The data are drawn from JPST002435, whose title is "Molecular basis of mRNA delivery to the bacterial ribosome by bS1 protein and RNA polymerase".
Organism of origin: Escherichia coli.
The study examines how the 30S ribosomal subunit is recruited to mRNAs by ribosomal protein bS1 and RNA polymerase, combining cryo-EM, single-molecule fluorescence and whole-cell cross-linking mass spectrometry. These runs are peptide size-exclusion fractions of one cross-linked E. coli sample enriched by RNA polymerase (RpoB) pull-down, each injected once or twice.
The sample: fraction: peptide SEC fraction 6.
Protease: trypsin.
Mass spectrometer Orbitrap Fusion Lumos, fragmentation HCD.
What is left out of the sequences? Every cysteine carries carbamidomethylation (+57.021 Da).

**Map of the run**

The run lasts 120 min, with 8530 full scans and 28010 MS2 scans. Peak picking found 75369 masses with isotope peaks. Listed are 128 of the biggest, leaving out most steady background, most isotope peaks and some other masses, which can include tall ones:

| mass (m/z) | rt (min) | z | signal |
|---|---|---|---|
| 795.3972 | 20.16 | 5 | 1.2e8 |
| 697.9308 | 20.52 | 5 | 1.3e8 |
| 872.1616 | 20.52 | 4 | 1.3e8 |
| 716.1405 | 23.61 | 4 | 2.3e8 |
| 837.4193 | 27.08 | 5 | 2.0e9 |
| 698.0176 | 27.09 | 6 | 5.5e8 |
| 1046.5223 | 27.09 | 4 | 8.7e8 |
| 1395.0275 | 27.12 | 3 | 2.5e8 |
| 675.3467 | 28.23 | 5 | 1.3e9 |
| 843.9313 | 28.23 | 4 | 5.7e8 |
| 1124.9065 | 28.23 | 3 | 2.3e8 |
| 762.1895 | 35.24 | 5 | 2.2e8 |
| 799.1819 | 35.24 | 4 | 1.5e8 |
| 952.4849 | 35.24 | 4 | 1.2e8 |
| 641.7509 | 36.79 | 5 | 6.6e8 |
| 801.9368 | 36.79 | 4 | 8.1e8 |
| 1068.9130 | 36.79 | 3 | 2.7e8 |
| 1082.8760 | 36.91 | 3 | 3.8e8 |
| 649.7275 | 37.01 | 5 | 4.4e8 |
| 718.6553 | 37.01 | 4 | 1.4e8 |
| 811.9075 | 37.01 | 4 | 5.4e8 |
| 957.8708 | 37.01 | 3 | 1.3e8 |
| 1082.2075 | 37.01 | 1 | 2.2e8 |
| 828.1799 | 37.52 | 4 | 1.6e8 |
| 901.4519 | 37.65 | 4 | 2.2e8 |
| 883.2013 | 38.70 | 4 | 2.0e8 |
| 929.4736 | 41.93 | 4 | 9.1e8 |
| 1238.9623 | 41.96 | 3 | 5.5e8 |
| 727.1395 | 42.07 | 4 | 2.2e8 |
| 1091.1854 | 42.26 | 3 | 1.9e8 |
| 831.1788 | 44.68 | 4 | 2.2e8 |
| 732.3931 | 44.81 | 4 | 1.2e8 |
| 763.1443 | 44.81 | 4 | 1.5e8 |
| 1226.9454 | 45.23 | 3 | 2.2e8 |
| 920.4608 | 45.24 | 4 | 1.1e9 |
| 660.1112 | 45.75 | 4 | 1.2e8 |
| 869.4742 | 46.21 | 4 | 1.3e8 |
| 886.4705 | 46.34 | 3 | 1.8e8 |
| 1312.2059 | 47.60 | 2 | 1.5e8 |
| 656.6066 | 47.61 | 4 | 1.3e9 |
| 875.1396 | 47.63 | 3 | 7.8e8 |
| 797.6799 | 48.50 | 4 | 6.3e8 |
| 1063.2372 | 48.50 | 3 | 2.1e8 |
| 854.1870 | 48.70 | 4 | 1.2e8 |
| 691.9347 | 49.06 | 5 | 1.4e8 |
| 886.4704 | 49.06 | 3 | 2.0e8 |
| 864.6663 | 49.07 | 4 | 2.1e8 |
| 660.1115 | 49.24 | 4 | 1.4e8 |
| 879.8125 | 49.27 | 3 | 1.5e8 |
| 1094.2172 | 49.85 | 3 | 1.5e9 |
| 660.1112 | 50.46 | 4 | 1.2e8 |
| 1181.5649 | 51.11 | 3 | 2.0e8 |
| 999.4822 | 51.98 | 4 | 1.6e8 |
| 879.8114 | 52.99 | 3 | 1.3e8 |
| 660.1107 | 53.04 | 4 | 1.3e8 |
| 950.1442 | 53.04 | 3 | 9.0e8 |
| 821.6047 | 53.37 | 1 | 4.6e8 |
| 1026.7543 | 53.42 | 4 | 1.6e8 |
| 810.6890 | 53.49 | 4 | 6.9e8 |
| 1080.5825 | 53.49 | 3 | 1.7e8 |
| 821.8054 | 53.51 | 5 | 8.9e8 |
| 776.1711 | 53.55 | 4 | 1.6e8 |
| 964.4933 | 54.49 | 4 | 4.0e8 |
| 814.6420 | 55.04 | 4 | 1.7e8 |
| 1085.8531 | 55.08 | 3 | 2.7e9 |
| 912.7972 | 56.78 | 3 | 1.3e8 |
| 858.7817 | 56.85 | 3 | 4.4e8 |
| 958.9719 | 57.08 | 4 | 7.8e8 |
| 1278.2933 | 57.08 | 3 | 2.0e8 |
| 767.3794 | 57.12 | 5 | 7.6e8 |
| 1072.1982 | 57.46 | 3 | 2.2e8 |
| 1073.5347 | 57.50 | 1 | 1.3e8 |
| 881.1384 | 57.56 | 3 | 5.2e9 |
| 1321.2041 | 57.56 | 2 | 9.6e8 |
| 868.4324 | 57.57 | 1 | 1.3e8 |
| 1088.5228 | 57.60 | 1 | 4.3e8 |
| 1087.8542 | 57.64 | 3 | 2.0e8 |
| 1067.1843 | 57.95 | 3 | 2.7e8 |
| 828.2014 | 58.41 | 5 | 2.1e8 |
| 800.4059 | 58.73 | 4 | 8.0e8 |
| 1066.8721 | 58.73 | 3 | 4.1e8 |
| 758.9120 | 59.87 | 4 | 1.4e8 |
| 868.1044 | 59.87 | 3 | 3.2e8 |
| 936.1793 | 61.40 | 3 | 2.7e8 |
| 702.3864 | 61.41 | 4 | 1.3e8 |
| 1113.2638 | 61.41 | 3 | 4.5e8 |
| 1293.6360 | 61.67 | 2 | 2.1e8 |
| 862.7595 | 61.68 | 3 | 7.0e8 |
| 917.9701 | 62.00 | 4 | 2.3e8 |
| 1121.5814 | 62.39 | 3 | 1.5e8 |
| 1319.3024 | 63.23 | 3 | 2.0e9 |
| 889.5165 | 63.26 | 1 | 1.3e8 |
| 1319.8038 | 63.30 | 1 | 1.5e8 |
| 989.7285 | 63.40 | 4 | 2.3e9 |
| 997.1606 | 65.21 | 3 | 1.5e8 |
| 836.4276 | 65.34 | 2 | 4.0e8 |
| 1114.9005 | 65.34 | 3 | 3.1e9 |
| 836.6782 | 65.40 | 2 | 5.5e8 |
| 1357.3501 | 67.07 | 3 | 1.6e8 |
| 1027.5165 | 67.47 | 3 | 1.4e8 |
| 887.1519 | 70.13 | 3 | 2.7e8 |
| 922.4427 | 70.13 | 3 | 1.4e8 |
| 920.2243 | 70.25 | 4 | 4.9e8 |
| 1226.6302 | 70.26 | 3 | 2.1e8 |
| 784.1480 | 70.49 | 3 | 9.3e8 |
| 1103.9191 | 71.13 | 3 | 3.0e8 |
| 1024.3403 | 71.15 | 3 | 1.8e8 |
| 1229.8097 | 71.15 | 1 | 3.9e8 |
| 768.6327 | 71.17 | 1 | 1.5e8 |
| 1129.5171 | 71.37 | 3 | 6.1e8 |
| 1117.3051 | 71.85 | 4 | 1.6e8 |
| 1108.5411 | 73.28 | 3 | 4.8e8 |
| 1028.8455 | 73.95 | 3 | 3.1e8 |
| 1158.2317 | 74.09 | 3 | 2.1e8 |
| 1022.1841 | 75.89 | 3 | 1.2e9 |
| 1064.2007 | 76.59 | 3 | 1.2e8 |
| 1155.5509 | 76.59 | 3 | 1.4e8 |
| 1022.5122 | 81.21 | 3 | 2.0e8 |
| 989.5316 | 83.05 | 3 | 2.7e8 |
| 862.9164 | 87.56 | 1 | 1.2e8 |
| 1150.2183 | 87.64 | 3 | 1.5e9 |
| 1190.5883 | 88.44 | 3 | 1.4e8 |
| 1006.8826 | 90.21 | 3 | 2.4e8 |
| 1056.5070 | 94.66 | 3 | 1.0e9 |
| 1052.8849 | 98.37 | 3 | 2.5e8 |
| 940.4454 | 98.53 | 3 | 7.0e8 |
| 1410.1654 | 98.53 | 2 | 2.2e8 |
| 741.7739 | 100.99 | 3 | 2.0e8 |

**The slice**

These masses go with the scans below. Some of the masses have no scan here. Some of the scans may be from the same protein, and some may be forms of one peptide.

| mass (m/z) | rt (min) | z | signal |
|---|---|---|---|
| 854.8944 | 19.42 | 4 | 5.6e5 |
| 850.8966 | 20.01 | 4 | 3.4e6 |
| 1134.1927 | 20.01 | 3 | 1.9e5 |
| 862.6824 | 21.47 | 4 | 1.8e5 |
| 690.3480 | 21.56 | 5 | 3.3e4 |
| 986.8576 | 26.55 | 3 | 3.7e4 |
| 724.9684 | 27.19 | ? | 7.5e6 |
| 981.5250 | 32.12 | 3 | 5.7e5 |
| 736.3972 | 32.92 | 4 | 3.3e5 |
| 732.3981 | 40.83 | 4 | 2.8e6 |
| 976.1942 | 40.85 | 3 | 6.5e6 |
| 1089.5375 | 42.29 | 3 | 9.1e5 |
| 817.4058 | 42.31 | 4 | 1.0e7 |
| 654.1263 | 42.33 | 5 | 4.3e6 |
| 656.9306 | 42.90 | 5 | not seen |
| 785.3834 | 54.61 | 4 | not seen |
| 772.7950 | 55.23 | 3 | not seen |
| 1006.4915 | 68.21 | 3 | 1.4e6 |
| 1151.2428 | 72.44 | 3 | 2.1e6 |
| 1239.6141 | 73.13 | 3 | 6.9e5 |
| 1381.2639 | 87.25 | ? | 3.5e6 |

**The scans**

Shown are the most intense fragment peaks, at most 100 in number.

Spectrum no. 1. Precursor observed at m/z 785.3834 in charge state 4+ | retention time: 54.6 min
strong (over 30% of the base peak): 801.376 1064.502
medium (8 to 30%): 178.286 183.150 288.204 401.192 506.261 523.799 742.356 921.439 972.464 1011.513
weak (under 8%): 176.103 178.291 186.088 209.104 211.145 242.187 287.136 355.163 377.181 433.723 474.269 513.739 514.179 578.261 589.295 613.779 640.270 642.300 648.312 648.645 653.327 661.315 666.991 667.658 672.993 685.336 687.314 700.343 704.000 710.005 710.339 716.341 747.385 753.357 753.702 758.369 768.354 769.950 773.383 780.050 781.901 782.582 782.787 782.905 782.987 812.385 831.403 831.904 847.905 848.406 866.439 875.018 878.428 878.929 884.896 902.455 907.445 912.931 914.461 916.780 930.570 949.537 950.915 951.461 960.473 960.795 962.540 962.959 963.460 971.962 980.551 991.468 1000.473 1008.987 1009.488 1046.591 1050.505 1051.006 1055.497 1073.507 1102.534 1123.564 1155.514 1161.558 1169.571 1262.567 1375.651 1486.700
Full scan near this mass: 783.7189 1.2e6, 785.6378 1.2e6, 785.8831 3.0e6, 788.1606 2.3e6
Candidate peptides:
* HATNSELLCEAFLHAFTGQPLPDDADLR (confidence 99%)
Peak identities: 801.376 is y7, 1064.502 is b19^2, 1011.513 is y9, 506.261 is y9^2, 921.439 is b16^2, 401.192 is y7^2, 183.150 is internal-PL-CO, 972.464 is b17^2 isotope, 742.356 is b20^3, 288.204 is y2, 710.339 is b19^3 isotope, 971.962 is b17^2, 753.357 is b7, 848.406 is b15^2 isotope, 1169.571 is b21^2, 1000.473 is b18^2, 847.905 is b15^2, 866.439 is b8, 287.136 is internal-ATN, 1055.497 is b19-H2O^2, 211.145 is internal-PL, 780.050 is b21^3, 640.270 is b6, 710.005 is b19^3, 648.645 is b17^3 isotope, 812.385 is b14^2, 589.295 is y5, 209.104 is b2, 963.460 is b17-H2O^2 isotope, 433.723 is b8^2, 613.779 is b11^2, 914.461 is y8, 514.179 is internal-PDDAD, 991.468 is b18-H2O^2, 962.959 is b17-H2O^2, 648.312 is b17^3, 578.261 is b10^2, 1486.700 is b13, 513.739 is b9^2, 377.181 is b7^2, 474.269 is y4, 186.088 is internal-GQ, 912.931 is b16-NH3^2, 687.314 is b12^2, 1155.514 is b10

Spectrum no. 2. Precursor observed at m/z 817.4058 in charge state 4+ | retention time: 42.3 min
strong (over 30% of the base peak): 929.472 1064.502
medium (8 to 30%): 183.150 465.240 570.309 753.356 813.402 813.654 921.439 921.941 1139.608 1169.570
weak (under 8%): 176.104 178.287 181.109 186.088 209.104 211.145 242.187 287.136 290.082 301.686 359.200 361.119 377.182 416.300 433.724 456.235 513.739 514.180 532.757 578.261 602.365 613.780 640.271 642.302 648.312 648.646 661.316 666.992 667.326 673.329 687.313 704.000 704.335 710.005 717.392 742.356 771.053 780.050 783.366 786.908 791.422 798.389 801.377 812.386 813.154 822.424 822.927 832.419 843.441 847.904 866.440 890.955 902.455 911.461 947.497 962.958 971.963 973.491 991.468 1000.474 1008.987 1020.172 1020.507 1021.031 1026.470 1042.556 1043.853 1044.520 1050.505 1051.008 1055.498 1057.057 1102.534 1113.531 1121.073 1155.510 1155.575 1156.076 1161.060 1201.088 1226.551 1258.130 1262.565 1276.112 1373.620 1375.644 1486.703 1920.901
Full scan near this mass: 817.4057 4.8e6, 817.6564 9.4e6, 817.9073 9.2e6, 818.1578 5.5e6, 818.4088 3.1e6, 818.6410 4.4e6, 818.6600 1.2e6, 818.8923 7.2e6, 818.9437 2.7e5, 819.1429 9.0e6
Against scan 1, this peptide measures about 128.09 Da heavier. Recurring here: that scan's b17^2, b17^3, b18^2, b19^2, b19^3, b20^3, b21^2 and b21^3. Moved by the same mass, divided by the ion's charge: that scan's y2 to 416.300 (y3 here), y4 to 602.365 (y5 here), y5 to 717.392 (y6 here), y7 to 929.472 (y8 here), y7^2 to 465.240 (y8^2 here).
Candidate peptides:
* HATNSELLCEAFLHAFTGQPLPDDADLRK (confidence 99%)
Peak identities: 929.472 is y8, 1064.502 is b19^2, 465.240 is y8^2, 921.941 is b16^2 isotope, 1139.608 is y10, 921.439 is b16^2, 183.150 is internal-PL-CO, 570.309 is y10^2, 753.356 is b7, 813.654 is precursor-NH3^4 2nd isotope, 1169.570 is b21^2, 813.402 is precursor-NH3^4 isotope, 1000.474 is b18^2, 209.104 is b2, 847.904 is b15^2, 866.440 is b8, 813.154 is precursor-NH3^4, 971.963 is b17^2, 416.300 is y3, 717.392 is y6, 1055.498 is b19-H2O^2, 1020.507 is y27^3 isotope, 640.271 is b6, 742.356 is b20^3, 832.419 is y7, 812.386 is b14^2, 433.724 is b8^2, 287.136 is internal-ATN, 211.145 is internal-PL, 602.365 is y5, 1486.703 is b13, 991.468 is b18-H2O^2, 1226.551 is b11, 613.780 is b11^2, 890.955 is y16^2, 1201.088 is y21^2, 648.646 is b17^3 isotope, 1042.556 is y9, 911.461 is y8-H2O, 822.927 is y15^2 isotope, 1020.172 is y27^3, 962.958 is b17-H2O^2, 377.182 is b7^2, 359.200 is y6^2, 1026.470 is b9, 514.180 is internal-PDDAD, 947.497 is y17^2, 822.424 is y15^2, 186.088 is internal-GQ, 786.908 is y14^2, 578.261 is b10^2, 1155.510 is b10, 648.312 is b17^3, 301.686 is y5^2, 1373.620 is b12, 290.082 is internal-CE, 456.235 is y8-H2O^2, 710.005 is b19^3, 181.109 is a2, 1021.031 is y18^2, 1043.853 is y28^3, 1121.073 is y20^2, 1161.060 is b21-NH3^2, 361.119 is internal-CEA, 780.050 is b21^3, 513.739 is b9^2, 687.313 is b12^2

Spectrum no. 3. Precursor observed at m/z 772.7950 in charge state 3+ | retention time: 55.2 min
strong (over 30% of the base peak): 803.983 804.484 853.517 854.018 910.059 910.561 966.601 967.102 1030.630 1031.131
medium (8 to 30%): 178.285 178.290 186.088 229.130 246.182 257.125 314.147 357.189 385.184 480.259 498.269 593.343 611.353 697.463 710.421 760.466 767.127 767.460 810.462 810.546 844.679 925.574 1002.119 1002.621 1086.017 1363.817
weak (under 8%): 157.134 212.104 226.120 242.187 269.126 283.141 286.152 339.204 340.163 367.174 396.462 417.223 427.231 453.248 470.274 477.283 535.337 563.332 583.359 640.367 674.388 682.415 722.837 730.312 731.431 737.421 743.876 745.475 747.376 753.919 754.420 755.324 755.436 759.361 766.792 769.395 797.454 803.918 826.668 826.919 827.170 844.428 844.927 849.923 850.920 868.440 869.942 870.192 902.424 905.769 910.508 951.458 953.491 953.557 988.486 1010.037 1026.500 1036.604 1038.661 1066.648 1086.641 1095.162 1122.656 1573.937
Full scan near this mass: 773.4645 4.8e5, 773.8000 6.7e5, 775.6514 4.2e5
Candidate peptides:
* AGGAGALLVSRPLDIDLPQLIVK (confidence 99%)
Peak identities: 910.561 is y16^2 isotope, 967.102 is y17^2 isotope, 910.059 is y16^2, 854.018 is y15^2 isotope, 853.517 is y15^2, 1031.131 is y19^2 isotope, 966.601 is y17^2, 804.484 is y14^2 isotope, 1030.630 is y19^2, 803.983 is y14^2, 385.184 is b6, 498.269 is b7, 760.466 is y13^2, 697.463 is y6, 229.130 is a4, 611.353 is b8, 1002.621 is y18^2 isotope, 186.088 is b3, 1363.817 is y12, 257.125 is b4, 767.460 is precursor-NH3^3 isotope, 1002.119 is y18^2, 314.147 is b5, 357.189 is a6, 710.421 is b9, 810.462 is b17^2, 810.546 is y7, 925.574 is y8, 593.343 is b8-H2O, 480.259 is b7-H2O, 246.182 is y2, 767.127 is precursor-NH3^3, 470.274 is a7, 682.415 is y12^2, 953.557 is b11, 367.174 is b6-H2O, 1038.661 is y9, 226.120 is internal-PQ, 477.283 is b11^2, 797.454 is b10, 583.359 is a8, 286.152 is a5, 754.420 is b16^2 isotope, 766.792 is precursor-H2O^3, 339.204 is internal-LPQ, 753.919 is b16^2

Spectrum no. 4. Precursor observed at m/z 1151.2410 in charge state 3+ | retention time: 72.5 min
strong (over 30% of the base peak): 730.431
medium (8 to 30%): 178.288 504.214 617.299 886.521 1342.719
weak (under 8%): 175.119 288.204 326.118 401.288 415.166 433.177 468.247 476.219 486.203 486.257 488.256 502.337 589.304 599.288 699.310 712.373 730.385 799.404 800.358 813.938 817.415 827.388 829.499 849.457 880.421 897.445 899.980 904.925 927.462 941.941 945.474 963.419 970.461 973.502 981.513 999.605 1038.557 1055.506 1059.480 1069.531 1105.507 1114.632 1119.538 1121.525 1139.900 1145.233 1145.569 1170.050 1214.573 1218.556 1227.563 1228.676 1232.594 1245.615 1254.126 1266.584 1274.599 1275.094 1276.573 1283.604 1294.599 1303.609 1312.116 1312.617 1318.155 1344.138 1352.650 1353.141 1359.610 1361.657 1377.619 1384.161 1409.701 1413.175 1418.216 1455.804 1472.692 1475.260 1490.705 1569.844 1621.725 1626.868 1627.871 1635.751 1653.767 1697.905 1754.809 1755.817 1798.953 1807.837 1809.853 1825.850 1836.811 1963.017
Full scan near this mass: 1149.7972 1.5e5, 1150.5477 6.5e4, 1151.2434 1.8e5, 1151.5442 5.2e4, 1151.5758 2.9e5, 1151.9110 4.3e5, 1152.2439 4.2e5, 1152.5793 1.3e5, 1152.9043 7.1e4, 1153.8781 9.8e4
Candidate peptides:
* EMTAAILSQCGNTLYTAGNLNNDIGVPMTLLR (confidence 99%)
Peak identities: 730.431 is y6, 886.521 is y8, 1342.719 is y12, 617.299 is b6, 504.214 is b5, 999.605 is y9, 730.385 is b7, 1145.569 is precursor-NH3^3, 1228.676 is y11, 1627.871 is y15 isotope, 829.499 is y7, 1626.868 is y15, 1653.767 is b15, 1114.632 is y10, 1490.705 is b14, 175.119 is y1, 599.288 is b6-H2O, 502.337 is y4, 712.373 is b7-H2O, 288.204 is y2, 486.203 is b5-H2O, 1455.804 is y13, 1418.216 is y26^2, 899.980 is y17^2, 1377.619 is b13, 1105.507 is b10, 415.166 is b4-H2O, 981.513 is y18^2, 1472.692 is b14-H2O, 401.288 is y3, 817.415 is b8, 1697.905 is y16, 1825.850 is b17, 945.474 is b9, 1254.126 is y23^2, 589.304 is a6, 849.457 is y16^2, 1798.953 is y17, 799.404 is b8-H2O, 1276.573 is b12, 433.177 is b4, 813.938 is y15^2, 1359.610 is b13-H2O, 1569.844 is y14, 1755.817 is b16 isotope, 1409.701 is y26-NH3^2, 1318.155 is y24^2, 927.462 is b9-H2O, 1245.615 is y23-NH3^2, 1145.233 is precursor-H2O^3, 1635.751 is b15-H2O, 1754.809 is b16, 476.219 is a5, 1807.837 is b17-H2O

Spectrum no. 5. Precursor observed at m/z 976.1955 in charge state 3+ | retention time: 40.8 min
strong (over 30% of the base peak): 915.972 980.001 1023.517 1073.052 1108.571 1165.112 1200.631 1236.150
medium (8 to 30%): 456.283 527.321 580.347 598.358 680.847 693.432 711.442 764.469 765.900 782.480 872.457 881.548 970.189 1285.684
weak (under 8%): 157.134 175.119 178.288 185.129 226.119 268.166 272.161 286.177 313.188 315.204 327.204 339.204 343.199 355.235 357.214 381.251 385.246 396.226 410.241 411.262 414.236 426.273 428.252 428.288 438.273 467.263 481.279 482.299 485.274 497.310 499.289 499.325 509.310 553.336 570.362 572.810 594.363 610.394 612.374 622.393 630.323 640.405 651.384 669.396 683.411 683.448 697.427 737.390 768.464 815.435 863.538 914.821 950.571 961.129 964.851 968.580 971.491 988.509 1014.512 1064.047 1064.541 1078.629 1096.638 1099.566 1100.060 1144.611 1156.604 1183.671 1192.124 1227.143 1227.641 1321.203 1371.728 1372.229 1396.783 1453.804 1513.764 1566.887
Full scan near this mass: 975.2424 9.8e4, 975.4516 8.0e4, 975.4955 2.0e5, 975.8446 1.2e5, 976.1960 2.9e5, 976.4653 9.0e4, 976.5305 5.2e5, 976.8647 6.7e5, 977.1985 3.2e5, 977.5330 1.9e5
Candidate peptides:
* LATAVAALAVSQSNVGITDRPQLAAMMAR (confidence 99%)
Peak identities: 1023.517 is y19^2, 1108.571 is y21^2, 1073.052 is y20^2, 1236.150 is y24^2, 1165.112 is y22^2, 1200.631 is y23^2, 980.001 is y18^2, 915.972 is y17^2, 782.480 is b9, 881.548 is b10, 598.358 is b7, 711.442 is b8, 765.900 is y14^2, 680.847 is y12^2, 872.457 is y16^2, 1285.684 is y25^2, 456.283 is b5, 527.321 is b6, 580.347 is b7-H2O, 764.469 is b9-H2O, 693.432 is b8-H2O, 970.189 is precursor-H2O^3, 572.810 is y10^2, 339.204 is b4-H2O, 968.580 is b11, 737.390 is y13^2, 357.214 is b4, 509.310 is b6-H2O, 1396.783 is b15, 1372.229 is y27^2 isotope, 1100.060 is y21-NH3^2, 815.435 is y15^2, 1014.512 is y19-H2O^2, 428.288 is a5, 1144.611 is y10, 971.491 is y9-NH3, 1183.671 is b13, 988.509 is y9, 438.273 is b5-H2O, 343.199 is internal-ATAV, 268.166 is b3-H2O, 286.177 is b3, 1321.203 is y26^2, 1096.638 is b12, 1064.541 is y20-NH3^2, 863.538 is b10-H2O, 1227.641 is y24-NH3^2, 410.241 is internal-PQLA, 1371.728 is y27^2, 1566.887 is b17, 481.279 is internal-PQLAA, 327.204 is internal-AALA, 1156.604 is y22-NH3^2, 950.571 is b11-H2O, 185.129 is b2, 313.188 is internal-QLA, 1078.629 is b12-H2O, 914.821 is y27^3, 499.325 is a6, 630.323 is y11^2, 157.134 is a2, 1099.566 is y21-H2O^2, 1513.764 is y14-NH3, 1192.124 is y23-NH3^2, 1064.047 is y20-H2O^2, 1227.143 is y24-H2O^2, 1453.804 is b16, 355.235 is internal-VAAL, 570.362 is a7, 272.161 is internal-TAV, 683.448 is a8, 175.119 is y1, 226.119 is internal-PQ

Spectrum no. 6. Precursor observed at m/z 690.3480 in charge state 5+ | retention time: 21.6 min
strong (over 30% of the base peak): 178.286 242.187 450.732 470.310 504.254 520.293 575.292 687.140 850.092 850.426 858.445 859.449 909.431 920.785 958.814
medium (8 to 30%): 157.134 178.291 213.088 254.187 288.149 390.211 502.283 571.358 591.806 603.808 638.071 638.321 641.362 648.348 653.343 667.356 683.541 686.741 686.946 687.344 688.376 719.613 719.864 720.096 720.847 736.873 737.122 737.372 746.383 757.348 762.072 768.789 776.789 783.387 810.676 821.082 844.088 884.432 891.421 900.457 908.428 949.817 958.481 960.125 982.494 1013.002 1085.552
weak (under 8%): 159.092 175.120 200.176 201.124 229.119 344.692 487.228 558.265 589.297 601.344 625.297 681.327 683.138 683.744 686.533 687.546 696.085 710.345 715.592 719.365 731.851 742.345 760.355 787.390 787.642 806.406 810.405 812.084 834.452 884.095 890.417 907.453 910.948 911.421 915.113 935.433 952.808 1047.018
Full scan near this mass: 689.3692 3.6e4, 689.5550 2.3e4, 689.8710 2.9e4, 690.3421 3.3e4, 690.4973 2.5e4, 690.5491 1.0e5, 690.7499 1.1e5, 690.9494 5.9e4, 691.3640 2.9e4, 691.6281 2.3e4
Candidate peptides:
* RLSLTPMGTQAHEWFQAHQQISPDLANSQR (confidence 90%)
Peak identities: 850.426 is b22^3 isotope, 920.785 is b24^3, 504.254 is y4, 470.310 is b4, 958.814 is b25^3 isotope, 850.092 is b22^3, 575.292 is y5, 450.732 is y8^2, 958.481 is b25^3, 821.082 is b21^3, 783.387 is b20^3, 900.457 is y8, 686.741 is precursor-H2O^5, 571.358 is b5, 686.946 is precursor-NH3^5, 390.211 is y3, 688.376 is y6, 288.149 is y5^2, 344.692 is y6^2, 558.265 is y5-NH3, 487.228 is y4-NH3, 175.120 is y1, 159.092 is immonium W

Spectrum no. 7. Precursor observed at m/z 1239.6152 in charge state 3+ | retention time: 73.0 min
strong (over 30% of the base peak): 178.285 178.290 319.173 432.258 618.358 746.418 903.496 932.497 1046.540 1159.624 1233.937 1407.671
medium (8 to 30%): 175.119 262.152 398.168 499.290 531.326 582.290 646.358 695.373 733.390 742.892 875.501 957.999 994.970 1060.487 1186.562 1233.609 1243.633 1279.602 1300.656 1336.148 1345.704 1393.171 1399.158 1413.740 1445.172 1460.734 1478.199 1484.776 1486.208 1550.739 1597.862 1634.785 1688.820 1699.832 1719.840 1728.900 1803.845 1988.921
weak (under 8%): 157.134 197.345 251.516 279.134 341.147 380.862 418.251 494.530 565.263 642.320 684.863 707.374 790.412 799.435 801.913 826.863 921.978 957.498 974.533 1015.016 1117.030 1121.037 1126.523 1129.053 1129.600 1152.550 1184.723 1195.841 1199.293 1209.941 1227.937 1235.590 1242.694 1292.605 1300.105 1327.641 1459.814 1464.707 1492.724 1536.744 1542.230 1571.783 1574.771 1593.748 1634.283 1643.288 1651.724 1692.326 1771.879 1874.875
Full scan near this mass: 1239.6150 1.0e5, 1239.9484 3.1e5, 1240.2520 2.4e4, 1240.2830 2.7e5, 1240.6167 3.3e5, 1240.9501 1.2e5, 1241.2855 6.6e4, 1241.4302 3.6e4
Candidate peptides:
* AKGEIFSGLPENGIAIMNADNNDWLNWQSVIGSR (confidence 99%)
Peak identities: 903.496 is b9, 1046.540 is y9, 319.173 is y3, 432.258 is y4, 1233.937 is precursor-NH3^3, 618.358 is y6, 746.418 is y7, 932.497 is y8, 1407.671 is y25^2, 1159.624 is y10, 1345.704 is y11, 1413.740 is b14, 1597.862 is b16, 1484.776 is b15, 1634.785 is b30-NH3^2, 1699.832 is b31^2, 531.326 is y5, 1336.148 is b25^2, 1460.734 is y12, 1233.609 is precursor-H2O^3, 1399.158 is y25-NH3^2, 1486.208 is b27^2, 957.999 is b19^2 isotope, 1393.171 is b26^2, 1803.845 is y15, 1060.487 is y18^2, 175.119 is y1, 1728.900 is b17, 742.892 is b15^2, 875.501 is a9, 1186.562 is b23^2, 499.290 is b5, 1300.656 is b13, 262.152 is y2, 1719.840 is b32-NH3^2, 733.390 is b7, 994.970 is y17^2, 646.358 is b6, 1279.602 is b24^2, 1688.820 is y14, 1988.921 is y17, 582.290 is internal-PENGIA, 1243.633 is b12, 398.168 is internal-PENG, 1015.016 is b20^2, 1643.288 is b30^2, 957.498 is b19^2, 1152.550 is y20^2, 1129.053 is b22^2, 1129.600 is b11, 341.147 is internal-PEN, 1634.283 is b30-H2O^2, 799.435 is b16^2, 1574.771 is y13, 1327.641 is b25-NH3^2, 1593.748 is b29^2, 1874.875 is y16, 921.978 is b18^2, 790.412 is b8, 1117.030 is y19^2, 707.374 is b14^2, 1492.724 is y27^2, 642.320 is b13-NH3^2

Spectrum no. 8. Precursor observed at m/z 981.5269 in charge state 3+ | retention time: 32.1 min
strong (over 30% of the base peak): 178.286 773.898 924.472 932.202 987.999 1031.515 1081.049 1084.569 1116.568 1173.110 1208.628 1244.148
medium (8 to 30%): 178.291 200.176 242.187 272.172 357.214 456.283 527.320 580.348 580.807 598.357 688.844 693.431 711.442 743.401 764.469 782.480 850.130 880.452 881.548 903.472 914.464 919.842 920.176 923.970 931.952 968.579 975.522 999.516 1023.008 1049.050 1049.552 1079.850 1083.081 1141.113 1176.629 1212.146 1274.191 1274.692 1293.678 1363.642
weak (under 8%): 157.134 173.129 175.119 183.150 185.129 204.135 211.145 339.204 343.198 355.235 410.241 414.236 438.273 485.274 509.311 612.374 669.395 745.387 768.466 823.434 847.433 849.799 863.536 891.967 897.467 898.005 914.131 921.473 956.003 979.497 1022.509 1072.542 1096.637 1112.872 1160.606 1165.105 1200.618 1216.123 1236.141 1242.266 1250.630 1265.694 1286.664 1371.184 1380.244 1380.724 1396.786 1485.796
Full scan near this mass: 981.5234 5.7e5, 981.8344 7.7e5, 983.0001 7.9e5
Against scan 5, the neutral mass is about 15.99 Da heavier. The peaks in common include that scan's b7, b8, b9, b10, b11, b12, b15 and y1. Moved by the same mass, divided by the ion's charge: that scan's y10 to 1160.606, y10^2 to 580.807, y12^2 to 688.844, y13^2 to 745.387, y14^2 to 773.898.
Candidate peptides:
* LATAVAALAVSQSNVGITDRPQLAAM[+15.9949]MAR (confidence 55%)
* LATAVAALAVSQSNVGITDRPQLAAMM[+15.9949]AR (confidence 45%)
Localization is not certain.
Peak identities (best match): 1031.515 is y19^2, 1116.568 is y21^2, 1081.049 is y20^2, 1244.148 is y24^2, 987.999 is y18^2, 1208.628 is y23^2, 1173.110 is y22^2, 924.472 is y17^2 isotope, 773.898 is y14^2, 1084.569 is y21-CH4SO^2, 782.480 is b9, 881.548 is b10, 923.970 is y17^2, 688.844 is y12^2, 1049.552 is y20-CH4SO^2 isotope, 711.442 is b8, 1274.692 is b26-H2O^2, 598.357 is b7, 1176.629 is y23-CH4SO^2, 999.516 is y19-CH4SO^2, 975.522 is precursor-H2O^3, 527.320 is b6, 1049.050 is y20-CH4SO^2, 456.283 is b5, 1293.678 is y25^2, 580.348 is b7-H2O, 880.452 is y16^2, 357.214 is b4, 1141.113 is y22-CH4SO^2, 1212.146 is y24-CH4SO^2, 580.807 is y10^2, 1023.008 is y19-NH3^2, 764.469 is b9-H2O, 693.431 is b8-H2O, 968.579 is b11, 157.134 is a2, 956.003 is y18-CH4SO^2, 185.129 is b2, 438.273 is b5-H2O, 1396.786 is b15, 339.204 is b4-H2O, 745.387 is y13^2, 509.311 is b6-H2O, 175.119 is y1, 355.235 is internal-VAAL, 1072.542 is y20-NH3^2, 343.198 is internal-ATAV, 1160.606 is y10, 863.536 is b10-H2O, 410.241 is internal-PQLA, 823.434 is y15^2, 1022.509 is y19-H2O^2, 1096.637 is b12, 891.967 is y17-CH4SO^2

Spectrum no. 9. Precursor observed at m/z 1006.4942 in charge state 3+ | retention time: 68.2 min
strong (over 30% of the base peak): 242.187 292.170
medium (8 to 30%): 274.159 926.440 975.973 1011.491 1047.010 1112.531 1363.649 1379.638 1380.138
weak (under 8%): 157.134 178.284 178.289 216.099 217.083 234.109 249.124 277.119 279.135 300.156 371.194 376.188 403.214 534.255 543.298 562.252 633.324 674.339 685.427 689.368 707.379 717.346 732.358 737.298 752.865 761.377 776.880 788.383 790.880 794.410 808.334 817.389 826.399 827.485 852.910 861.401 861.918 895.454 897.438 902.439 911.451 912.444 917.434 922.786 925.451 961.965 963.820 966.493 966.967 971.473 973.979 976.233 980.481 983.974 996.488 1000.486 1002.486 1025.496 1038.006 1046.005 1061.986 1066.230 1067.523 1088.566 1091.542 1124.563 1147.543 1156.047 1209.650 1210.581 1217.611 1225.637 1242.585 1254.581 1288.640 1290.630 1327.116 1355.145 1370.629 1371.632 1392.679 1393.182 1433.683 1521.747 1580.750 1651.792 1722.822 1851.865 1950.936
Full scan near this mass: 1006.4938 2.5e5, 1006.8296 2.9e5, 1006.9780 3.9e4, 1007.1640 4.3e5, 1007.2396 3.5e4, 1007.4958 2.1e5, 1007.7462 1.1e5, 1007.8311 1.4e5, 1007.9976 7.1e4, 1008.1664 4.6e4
Candidate peptides: unknown

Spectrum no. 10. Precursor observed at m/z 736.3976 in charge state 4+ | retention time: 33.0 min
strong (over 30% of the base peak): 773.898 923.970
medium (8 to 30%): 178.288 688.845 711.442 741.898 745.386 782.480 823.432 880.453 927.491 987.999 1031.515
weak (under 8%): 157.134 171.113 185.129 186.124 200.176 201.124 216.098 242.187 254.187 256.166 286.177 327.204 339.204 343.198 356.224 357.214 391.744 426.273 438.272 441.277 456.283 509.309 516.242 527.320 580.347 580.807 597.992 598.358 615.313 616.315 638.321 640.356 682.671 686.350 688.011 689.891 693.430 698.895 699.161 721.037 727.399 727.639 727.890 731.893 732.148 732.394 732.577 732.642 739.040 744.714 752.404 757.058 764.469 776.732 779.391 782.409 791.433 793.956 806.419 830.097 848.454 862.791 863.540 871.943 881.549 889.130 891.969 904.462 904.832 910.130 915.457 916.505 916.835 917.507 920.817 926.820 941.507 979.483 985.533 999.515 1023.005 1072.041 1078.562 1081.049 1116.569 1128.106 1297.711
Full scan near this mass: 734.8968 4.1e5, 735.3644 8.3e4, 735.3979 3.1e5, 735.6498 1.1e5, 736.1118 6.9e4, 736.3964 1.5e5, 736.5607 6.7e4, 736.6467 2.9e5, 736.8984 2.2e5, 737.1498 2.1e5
Relative to scan 5, this peptide measures about 16.00 Da heavier. Shared peaks include that scan's b3, b4, b5, b6, b7, b8, b9 and b10. Moved by the same mass, divided by the ion's charge: that scan's y10^2 to 580.807, y11^2 to 638.321, y12^2 to 688.845, y13^2 to 745.386, y14^2 to 773.898.
Candidate peptides:
* LATAVAALAVSQSNVGITDRPQLAAM[+15.9949]MAR (confidence 50%)
* LATAVAALAVSQSNVGITDRPQLAAMM[+15.9949]AR (confidence 45%)
Localization is not certain.
Peak identities (best match): 773.898 is y14^2, 923.970 is y17^2, 688.845 is y12^2, 1031.515 is y19^2, 880.453 is y16^2, 823.432 is y15^2, 745.386 is y13^2, 987.999 is y18^2, 782.480 is b9, 741.898 is y14-CH4SO^2, 711.442 is b8, 598.358 is b7, 881.549 is b10, 721.037 is y20^3, 732.394 is precursor-H2O^4 2nd isotope, 744.714 is y21^3, 764.469 is b9-H2O, 1081.049 is y20^2, 1023.005 is y19-NH3^2, 782.409 is y22^3, 157.134 is a2, 185.129 is b2, 339.204 is b4-H2O, 731.893 is precursor-H2O^4, 456.283 is b5, 638.321 is y11^2, 527.320 is b6, 979.483 is y18-NH3^2, 999.515 is y19-CH4SO^2, 688.011 is y19^3, 580.807 is y10^2, 848.454 is y16-CH4SO^2, 863.540 is b10-H2O, 1116.569 is y21^2, 509.309 is b6-H2O, 216.098 is internal-SQ, 438.272 is b5-H2O, 915.457 is y17-NH3^2, 693.430 is b8-H2O, 343.198 is internal-ATAV, 616.315 is y17^3, 891.969 is y17-CH4SO^2, 171.113 is internal-AV, 256.166 is internal-AAL, 286.177 is b3, 732.642 is precursor-H2O^4 3rd isotope, 580.347 is b7-H2O, 732.148 is precursor-H2O^4 isotope, 357.214 is b4, 1297.711 is b14, 871.943 is y16-NH3^2, 327.204 is internal-AALA, 791.433 is y15-CH4SO^2, 779.391 is y7, 862.791 is y25^3, 1072.041 is y20-H2O^2

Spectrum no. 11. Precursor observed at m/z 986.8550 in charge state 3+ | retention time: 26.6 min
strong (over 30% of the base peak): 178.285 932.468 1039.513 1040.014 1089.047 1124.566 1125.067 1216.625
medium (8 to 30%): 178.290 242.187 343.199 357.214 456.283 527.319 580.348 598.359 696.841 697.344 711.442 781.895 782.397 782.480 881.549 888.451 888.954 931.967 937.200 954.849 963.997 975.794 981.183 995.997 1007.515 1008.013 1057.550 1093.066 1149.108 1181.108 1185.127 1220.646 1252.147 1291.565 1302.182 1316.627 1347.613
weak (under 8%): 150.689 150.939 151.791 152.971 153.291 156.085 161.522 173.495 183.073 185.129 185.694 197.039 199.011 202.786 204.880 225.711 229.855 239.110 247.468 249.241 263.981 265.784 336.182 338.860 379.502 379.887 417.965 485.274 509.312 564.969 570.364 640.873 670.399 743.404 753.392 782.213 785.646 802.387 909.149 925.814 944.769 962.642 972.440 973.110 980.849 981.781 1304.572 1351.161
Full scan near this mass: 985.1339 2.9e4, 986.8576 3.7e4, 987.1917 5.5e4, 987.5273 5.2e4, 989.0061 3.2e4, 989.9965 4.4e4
Against scan 5, the neutral mass is about 31.98 Da heavier. Shared peaks include that scan's b2, b4, b5, b6, b7, b8, b9 and b10. Moved by the same mass, divided by the ion's charge: that scan's y12^2 to 696.841, y13^2 to 753.392, y14^2 to 781.895, y16^2 to 888.451, y17^2 to 931.967.
Candidate peptides:
* LATAVAALAVSQSNVGITDRPQLAAM[+15.9949]M[+15.9949]AR (confidence 99%)
Peak identities: 1040.014 is y19^2 isotope, 1125.067 is y21^2 isotope, 1039.513 is y19^2, 1089.047 is y20^2, 1124.566 is y21^2, 932.468 is y17^2 isotope, 1216.625 is y23^2, 1181.108 is y22^2, 931.967 is y17^2, 782.480 is b9, 1252.147 is y24^2, 995.997 is y18^2, 1149.108 is y22-CH4SO^2, 981.183 is precursor-NH3^3, 1008.013 is y19-CH4SO^2 isotope, 782.397 is y14^2 isotope, 598.359 is b7, 881.549 is b10, 711.442 is b8, 781.895 is y14^2, 888.954 is y16^2 isotope, 580.348 is b7-H2O, 456.283 is b5, 963.997 is y18-CH4SO^2, 527.319 is b6, 697.344 is y12^2 isotope, 696.841 is y12^2, 888.451 is y16^2, 343.199 is internal-ATAV, 357.214 is b4, 1007.515 is y19-CH4SO^2, 980.849 is precursor-H2O^3, 509.312 is b6-H2O, 570.364 is a7, 753.392 is y13^2, 185.129 is b2

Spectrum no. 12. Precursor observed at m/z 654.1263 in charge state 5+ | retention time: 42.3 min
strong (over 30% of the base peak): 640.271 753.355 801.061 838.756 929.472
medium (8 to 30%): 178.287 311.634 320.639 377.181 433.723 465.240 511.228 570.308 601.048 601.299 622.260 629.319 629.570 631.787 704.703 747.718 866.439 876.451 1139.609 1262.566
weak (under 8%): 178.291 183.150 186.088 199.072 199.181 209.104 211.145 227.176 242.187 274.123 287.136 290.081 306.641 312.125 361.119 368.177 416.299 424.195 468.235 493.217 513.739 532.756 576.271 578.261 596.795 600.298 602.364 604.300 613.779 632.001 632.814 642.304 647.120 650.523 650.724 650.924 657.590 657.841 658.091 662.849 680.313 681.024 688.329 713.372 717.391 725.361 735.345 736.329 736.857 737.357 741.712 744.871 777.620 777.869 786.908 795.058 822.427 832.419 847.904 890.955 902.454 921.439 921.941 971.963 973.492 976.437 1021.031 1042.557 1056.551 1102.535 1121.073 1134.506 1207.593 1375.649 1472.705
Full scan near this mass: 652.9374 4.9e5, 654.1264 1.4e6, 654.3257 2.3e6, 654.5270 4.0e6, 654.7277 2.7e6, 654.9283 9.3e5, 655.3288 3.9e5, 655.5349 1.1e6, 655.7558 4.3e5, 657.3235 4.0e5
The same neutral mass as scan 2, in a different charge state and at about the same time. The peaks in common include that scan's y9, y10, y10^2, y14^2, y15^2, y16^2, y18^2 and y20^2.
Candidate peptides:
* HATNSELLCEAFLHAFTGQPLPDDADLRK (confidence 99%)
Peak identities: 801.061 is y21^3, 929.472 is y8, 753.355 is b7, 640.271 is b6, 838.756 is y22^3, 747.718 is y20^3, 570.308 is y10^2, 465.240 is y8^2, 377.181 is b7^2, 866.439 is b8, 433.723 is b8^2, 876.451 is y23^3, 1139.609 is y10, 704.703 is y19^3, 311.634 is b6-H2O^2, 320.639 is b6^2, 622.260 is b6-H2O, 511.228 is b5, 681.024 is y18^3, 183.150 is internal-PL-CO, 650.924 is precursor-NH3^5 isotope, 493.217 is b5-H2O, 290.081 is internal-CE, 416.299 is y3, 735.345 is b7-H2O, 921.941 is b16^2 isotope, 717.391 is y6, 424.195 is b4, 921.439 is b16^2, 822.427 is y15^2, 1121.073 is y20^2, 209.104 is b2, 725.361 is a7, 211.145 is internal-PL, 513.739 is b9^2, 713.372 is y13^2, 361.119 is internal-CEA, 1056.551 is y19^2, 832.419 is y7, 1042.557 is y9, 650.724 is precursor-NH3^5, 287.136 is internal-ATN, 602.364 is y5, 890.955 is y16^2, 274.123 is internal-LC, 613.779 is b11^2, 650.523 is precursor-H2O^5, 199.181 is internal-LL-CO, 662.849 is y12^2, 1021.031 is y18^2, 227.176 is internal-LL, 632.001 is y17^3, 786.908 is y14^2, 971.963 is b17^2, 847.904 is b15^2, 578.261 is b10^2, 312.125 is b6-NH3^2, 736.329 is b7-NH3, 186.088 is internal-GQ, 368.177 is b7-H2O^2

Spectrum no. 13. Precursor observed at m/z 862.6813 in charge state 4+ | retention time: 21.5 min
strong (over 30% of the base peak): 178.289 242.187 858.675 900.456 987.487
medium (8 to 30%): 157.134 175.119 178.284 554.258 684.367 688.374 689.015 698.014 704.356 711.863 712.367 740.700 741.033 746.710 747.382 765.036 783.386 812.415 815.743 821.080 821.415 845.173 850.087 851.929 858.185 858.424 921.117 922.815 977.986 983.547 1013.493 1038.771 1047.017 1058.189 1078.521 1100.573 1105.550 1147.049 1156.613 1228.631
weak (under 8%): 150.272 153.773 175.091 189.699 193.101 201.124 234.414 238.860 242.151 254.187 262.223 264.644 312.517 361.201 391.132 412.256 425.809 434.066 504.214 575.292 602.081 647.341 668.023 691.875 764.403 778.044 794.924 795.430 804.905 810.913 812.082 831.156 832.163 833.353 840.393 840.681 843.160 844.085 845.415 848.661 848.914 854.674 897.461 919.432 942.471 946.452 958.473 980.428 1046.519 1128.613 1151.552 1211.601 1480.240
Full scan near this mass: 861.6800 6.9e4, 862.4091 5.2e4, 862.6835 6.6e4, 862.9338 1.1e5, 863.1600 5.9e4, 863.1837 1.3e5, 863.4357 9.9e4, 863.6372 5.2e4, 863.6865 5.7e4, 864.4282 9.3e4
Same neutral mass as scan 6, at another charge and at about the same time. The peaks in common include scan 6's b20^3, b21^3, b22^3, b25^3, y1, y5, y6 and y8.
Candidate peptides:
* RLSLTPMGTQAHEWFQAHQQISPDLANSQR (confidence 90%)
Peak identities: 858.675 is precursor-NH3^4 isotope, 987.487 is y9, 900.456 is y8, 783.386 is b20^3, 858.424 is precursor-NH3^4, 977.986 is b17^2, 741.033 is b19^3 isotope, 821.415 is b21^3 isotope, 1100.573 is y10, 1047.017 is b18^2 isotope, 712.367 is b13^2 isotope, 688.374 is y6, 850.087 is b22^3, 821.080 is b21^3, 740.700 is b19^3, 1156.613 is b11, 747.382 is y13^2, 1013.493 is y17^2, 698.014 is b18^3, 711.863 is b13^2, 175.119 is y1, 858.185 is precursor-H2O^4, 1228.631 is y11, 647.341 is b12^2, 1046.519 is b18^2, 958.473 is b25^3, 942.471 is b16^2, 804.905 is b14^2, 1211.601 is y11-NH3, 575.292 is y5

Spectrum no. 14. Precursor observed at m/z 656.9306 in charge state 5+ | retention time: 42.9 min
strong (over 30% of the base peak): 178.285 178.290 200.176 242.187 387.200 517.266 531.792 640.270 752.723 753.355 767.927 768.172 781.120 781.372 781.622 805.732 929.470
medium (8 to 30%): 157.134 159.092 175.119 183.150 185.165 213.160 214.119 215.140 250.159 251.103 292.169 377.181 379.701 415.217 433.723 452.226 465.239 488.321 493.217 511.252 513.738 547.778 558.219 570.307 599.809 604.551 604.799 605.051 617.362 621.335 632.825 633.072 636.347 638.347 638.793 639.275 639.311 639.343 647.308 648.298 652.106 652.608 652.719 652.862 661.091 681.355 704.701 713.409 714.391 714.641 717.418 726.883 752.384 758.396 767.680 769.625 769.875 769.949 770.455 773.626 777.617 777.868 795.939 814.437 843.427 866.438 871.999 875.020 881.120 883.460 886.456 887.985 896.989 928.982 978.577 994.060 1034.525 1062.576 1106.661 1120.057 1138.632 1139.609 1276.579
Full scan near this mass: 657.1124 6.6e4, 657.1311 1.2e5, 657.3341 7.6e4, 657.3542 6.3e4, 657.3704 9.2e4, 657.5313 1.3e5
Candidate peptides:
* HATNSELLCE[+14.0157]AFLHAFTGQPLPDDADLRK (confidence 35%)
Peak identities: 805.732 is y21^3, 929.470 is y8, 753.355 is b7, 640.270 is b6, 752.723 is y20^3 isotope, 843.427 is y22^3, 433.723 is b8^2, 866.438 is b8, 465.239 is y8^2, 704.701 is y19^3, 570.307 is y10^2, 881.120 is y23^3, 752.384 is y20^3, 377.181 is b7^2, 1139.609 is y10, 493.217 is b5-H2O, 513.738 is b9^2

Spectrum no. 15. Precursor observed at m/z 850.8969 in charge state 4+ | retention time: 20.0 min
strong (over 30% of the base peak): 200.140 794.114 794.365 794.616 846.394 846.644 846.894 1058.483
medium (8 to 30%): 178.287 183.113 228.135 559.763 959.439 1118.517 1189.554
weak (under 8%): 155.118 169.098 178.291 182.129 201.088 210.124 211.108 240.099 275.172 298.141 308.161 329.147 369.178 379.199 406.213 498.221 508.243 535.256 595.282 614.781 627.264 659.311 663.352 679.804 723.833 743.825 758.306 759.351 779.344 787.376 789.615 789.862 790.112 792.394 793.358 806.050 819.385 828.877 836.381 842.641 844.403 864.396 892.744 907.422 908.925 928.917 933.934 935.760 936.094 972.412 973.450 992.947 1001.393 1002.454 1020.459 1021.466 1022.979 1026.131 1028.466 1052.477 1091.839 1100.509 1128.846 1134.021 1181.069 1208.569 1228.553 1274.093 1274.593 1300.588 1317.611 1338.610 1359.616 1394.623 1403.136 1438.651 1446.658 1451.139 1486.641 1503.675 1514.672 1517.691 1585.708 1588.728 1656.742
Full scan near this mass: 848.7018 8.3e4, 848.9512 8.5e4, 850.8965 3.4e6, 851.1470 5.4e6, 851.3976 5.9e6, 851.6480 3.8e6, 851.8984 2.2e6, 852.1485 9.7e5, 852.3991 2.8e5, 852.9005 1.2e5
Candidate peptides:
* QVPAEAEEMGGEKVEEVAAEQAPNDEKEMGAK (confidence 99%)
Peak identities: 1058.483 is y30^3, 794.365 is y30^4 isotope, 846.644 is precursor-NH3^4, 846.894 is precursor-NH3^4 isotope, 794.616 is y30^4 2nd isotope, 794.114 is y30^4, 846.394 is precursor-H2O^4, 200.140 is a2, 1118.517 is y10, 228.135 is b2, 559.763 is y10^2, 959.439 is y27^3, 1189.554 is y11, 210.124 is b2-H2O, 298.141 is internal-PAE, 936.094 is y26^3 isotope, 1002.454 is y28^3, 1026.131 is y29^3, 595.282 is y11^2, 892.744 is y25^3, 627.264 is internal-PAEAEE, 369.178 is internal-PAEA, 1274.593 is y24^2 isotope, 498.221 is internal-PAEAE, 935.760 is y26^3, 211.108 is b2-NH3, 169.098 is internal-PA, 759.351 is y14^2, 1208.569 is y23^2, 1446.658 is y13, 1517.691 is y14, 1300.588 is y12-NH3, 908.925 is y17^2, 659.311 is y12^2, 1588.728 is y15, 844.403 is y16^2, 973.450 is y18^2, 792.394 is y7, 406.213 is y4, 1403.136 is y26^2, 1021.466 is y9, 1317.611 is y12, 723.833 is y13^2, 1438.651 is y27^2, 1274.093 is y24^2, 329.147 is internal-AEQ, 663.352 is y6, 836.381 is b8-H2O, 508.243 is b5-NH3, 535.256 is y5, 308.161 is b3-NH3, 907.422 is y8, 201.088 is internal-AE, 1022.979 is y19^2, 275.172 is y3, 379.199 is b4-NH3, 1100.509 is y10-H2O, 806.050 is y23^3, 1338.610 is y25^2, 933.934 is b18-NH3^2, 1394.623 is y26-NH3^2

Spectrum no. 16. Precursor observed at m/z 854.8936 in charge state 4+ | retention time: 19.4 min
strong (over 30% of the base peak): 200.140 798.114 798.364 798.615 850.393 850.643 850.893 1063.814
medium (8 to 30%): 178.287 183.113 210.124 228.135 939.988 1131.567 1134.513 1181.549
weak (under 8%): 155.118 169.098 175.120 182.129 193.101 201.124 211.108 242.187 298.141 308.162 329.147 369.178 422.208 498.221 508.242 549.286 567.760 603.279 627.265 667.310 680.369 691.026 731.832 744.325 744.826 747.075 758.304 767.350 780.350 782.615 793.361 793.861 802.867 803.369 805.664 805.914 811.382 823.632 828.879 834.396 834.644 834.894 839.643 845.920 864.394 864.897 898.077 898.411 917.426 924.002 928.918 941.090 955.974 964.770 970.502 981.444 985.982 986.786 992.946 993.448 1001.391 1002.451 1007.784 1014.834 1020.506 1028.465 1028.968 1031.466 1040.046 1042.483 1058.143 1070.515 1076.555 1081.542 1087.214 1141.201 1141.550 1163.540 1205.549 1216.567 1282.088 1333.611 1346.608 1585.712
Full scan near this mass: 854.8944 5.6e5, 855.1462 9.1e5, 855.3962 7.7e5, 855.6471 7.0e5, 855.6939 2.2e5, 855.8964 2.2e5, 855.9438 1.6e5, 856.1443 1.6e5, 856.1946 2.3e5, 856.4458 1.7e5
Relative to scan 15, this peptide measures about 15.99 Da heavier. Shared peaks include that scan's b2. Moved by the same mass, divided by the ion's charge: scan 15's y4 to 422.208, y10 to 1134.513, y10^2 to 567.760, y11 to 1205.549, y11^2 to 603.279.
Candidate peptides:
* QVPAEAEEMGGEKVEEVAAEQAPNDEKEM[+15.9949]GAK (confidence 99%)
Peak identities: 850.893 is precursor-NH3^4 isotope, 1063.814 is y30^3, 850.643 is precursor-NH3^4, 798.364 is y30^4 isotope, 798.615 is y30^4 2nd isotope, 850.393 is precursor-H2O^4, 200.140 is a2, 798.114 is y30^4, 228.135 is b2, 1134.513 is y10, 1181.549 is b23-H2O^2, 210.124 is b2-H2O, 964.770 is y27^3, 567.760 is y10^2, 298.141 is internal-PAE, 1042.483 is b20^2, 1031.466 is y29^3, 1205.549 is y11, 767.350 is y14^2, 898.411 is b17-NH3^2, 793.861 is y15-H2O^2, 803.369 is y15^2 isotope, 603.279 is y11^2, 802.867 is y15^2, 1070.515 is y10-CH4SO, 369.178 is internal-PAEA, 627.265 is internal-PAEAEE, 1007.784 is y28^3, 981.444 is y18^2, 941.090 is y26^3, 211.108 is b2-NH3, 169.098 is internal-PA, 498.221 is internal-PAEAE, 731.832 is y13^2, 898.077 is y25^3, 508.242 is b5-NH3, 1216.567 is y23^2, 329.147 is internal-AEQ, 667.310 is y12^2, 1141.550 is y11-CH4SO, 811.382 is y23^3, 201.124 is y2-NH3, 1333.611 is y12, 1346.608 is y25^2, 1282.088 is y24^2, 308.162 is b3-NH3, 422.208 is y4

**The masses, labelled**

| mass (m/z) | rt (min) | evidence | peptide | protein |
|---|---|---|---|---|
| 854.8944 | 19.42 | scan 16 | QVPAEAEEMGGEKVEEVAAEQAPNDEKEM[+15.9949]GAK | yffS |
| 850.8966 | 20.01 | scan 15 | QVPAEAEEMGGEKVEEVAAEQAPNDEKEMGAK | yffS |
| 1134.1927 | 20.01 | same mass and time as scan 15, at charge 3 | QVPAEAEEMGGEKVEEVAAEQAPNDEKEMGAK | yffS |
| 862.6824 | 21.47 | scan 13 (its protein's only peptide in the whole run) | RLSLTPMGTQAHEWFQAHQQISPDLANSQR | pncB (rests on one peptide) |
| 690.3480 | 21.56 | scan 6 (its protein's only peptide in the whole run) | RLSLTPMGTQAHEWFQAHQQISPDLANSQR | pncB (rests on one peptide) |
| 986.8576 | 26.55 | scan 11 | LATAVAALAVSQSNVGITDRPQLAAM[+15.9949]M[+15.9949]AR | fruK |
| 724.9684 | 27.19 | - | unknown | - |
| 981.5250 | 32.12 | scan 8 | LATAVAALAVSQSNVGITDRPQLAAM[+15.9949]MAR (site uncertain) | fruK |
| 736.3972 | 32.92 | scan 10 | LATAVAALAVSQSNVGITDRPQLAAM[+15.9949]MAR (site uncertain) | fruK |
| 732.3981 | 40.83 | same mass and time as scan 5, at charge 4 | LATAVAALAVSQSNVGITDRPQLAAMMAR | fruK |
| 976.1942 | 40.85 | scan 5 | LATAVAALAVSQSNVGITDRPQLAAMMAR | fruK |
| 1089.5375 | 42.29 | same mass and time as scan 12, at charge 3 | HATNSELLCEAFLHAFTGQPLPDDADLRK | metJ |
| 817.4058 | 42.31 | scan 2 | HATNSELLCEAFLHAFTGQPLPDDADLRK | metJ |
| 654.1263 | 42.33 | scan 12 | HATNSELLCEAFLHAFTGQPLPDDADLRK | metJ |
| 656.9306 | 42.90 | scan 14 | HATNSELLCE[+14.0157]AFLHAFTGQPLPDDADLRK (only a guess) | metJ, if the peptide is right |
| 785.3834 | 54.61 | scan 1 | HATNSELLCEAFLHAFTGQPLPDDADLR | metJ |
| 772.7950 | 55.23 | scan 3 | AGGAGALLVSRPLDIDLPQLIVK | murF |
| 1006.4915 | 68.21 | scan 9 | unknown | - |
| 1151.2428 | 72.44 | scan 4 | EMTAAILSQCGNTLYTAGNLNNDIGVPMTLLR | murF |
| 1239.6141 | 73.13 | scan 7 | AKGEIFSGLPENGIAIMNADNNDWLNWQSVIGSR | murF |
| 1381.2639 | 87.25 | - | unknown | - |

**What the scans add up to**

- Scans 1, 2 and 12: 2 peptides of Met repressor (metJ, P0A8U8). These scans cover residues 51-79 of its 105 residues. Scan 14 may belong here too.
- Scans 3, 4 and 7: 3 peptides of UDP-N-acetylmuramoyl-tripeptide--D-alanyl-D-alanine ligase (murF, P11880). These scans cover residues 59-81, 116-147 and 201-234 of its 452 residues.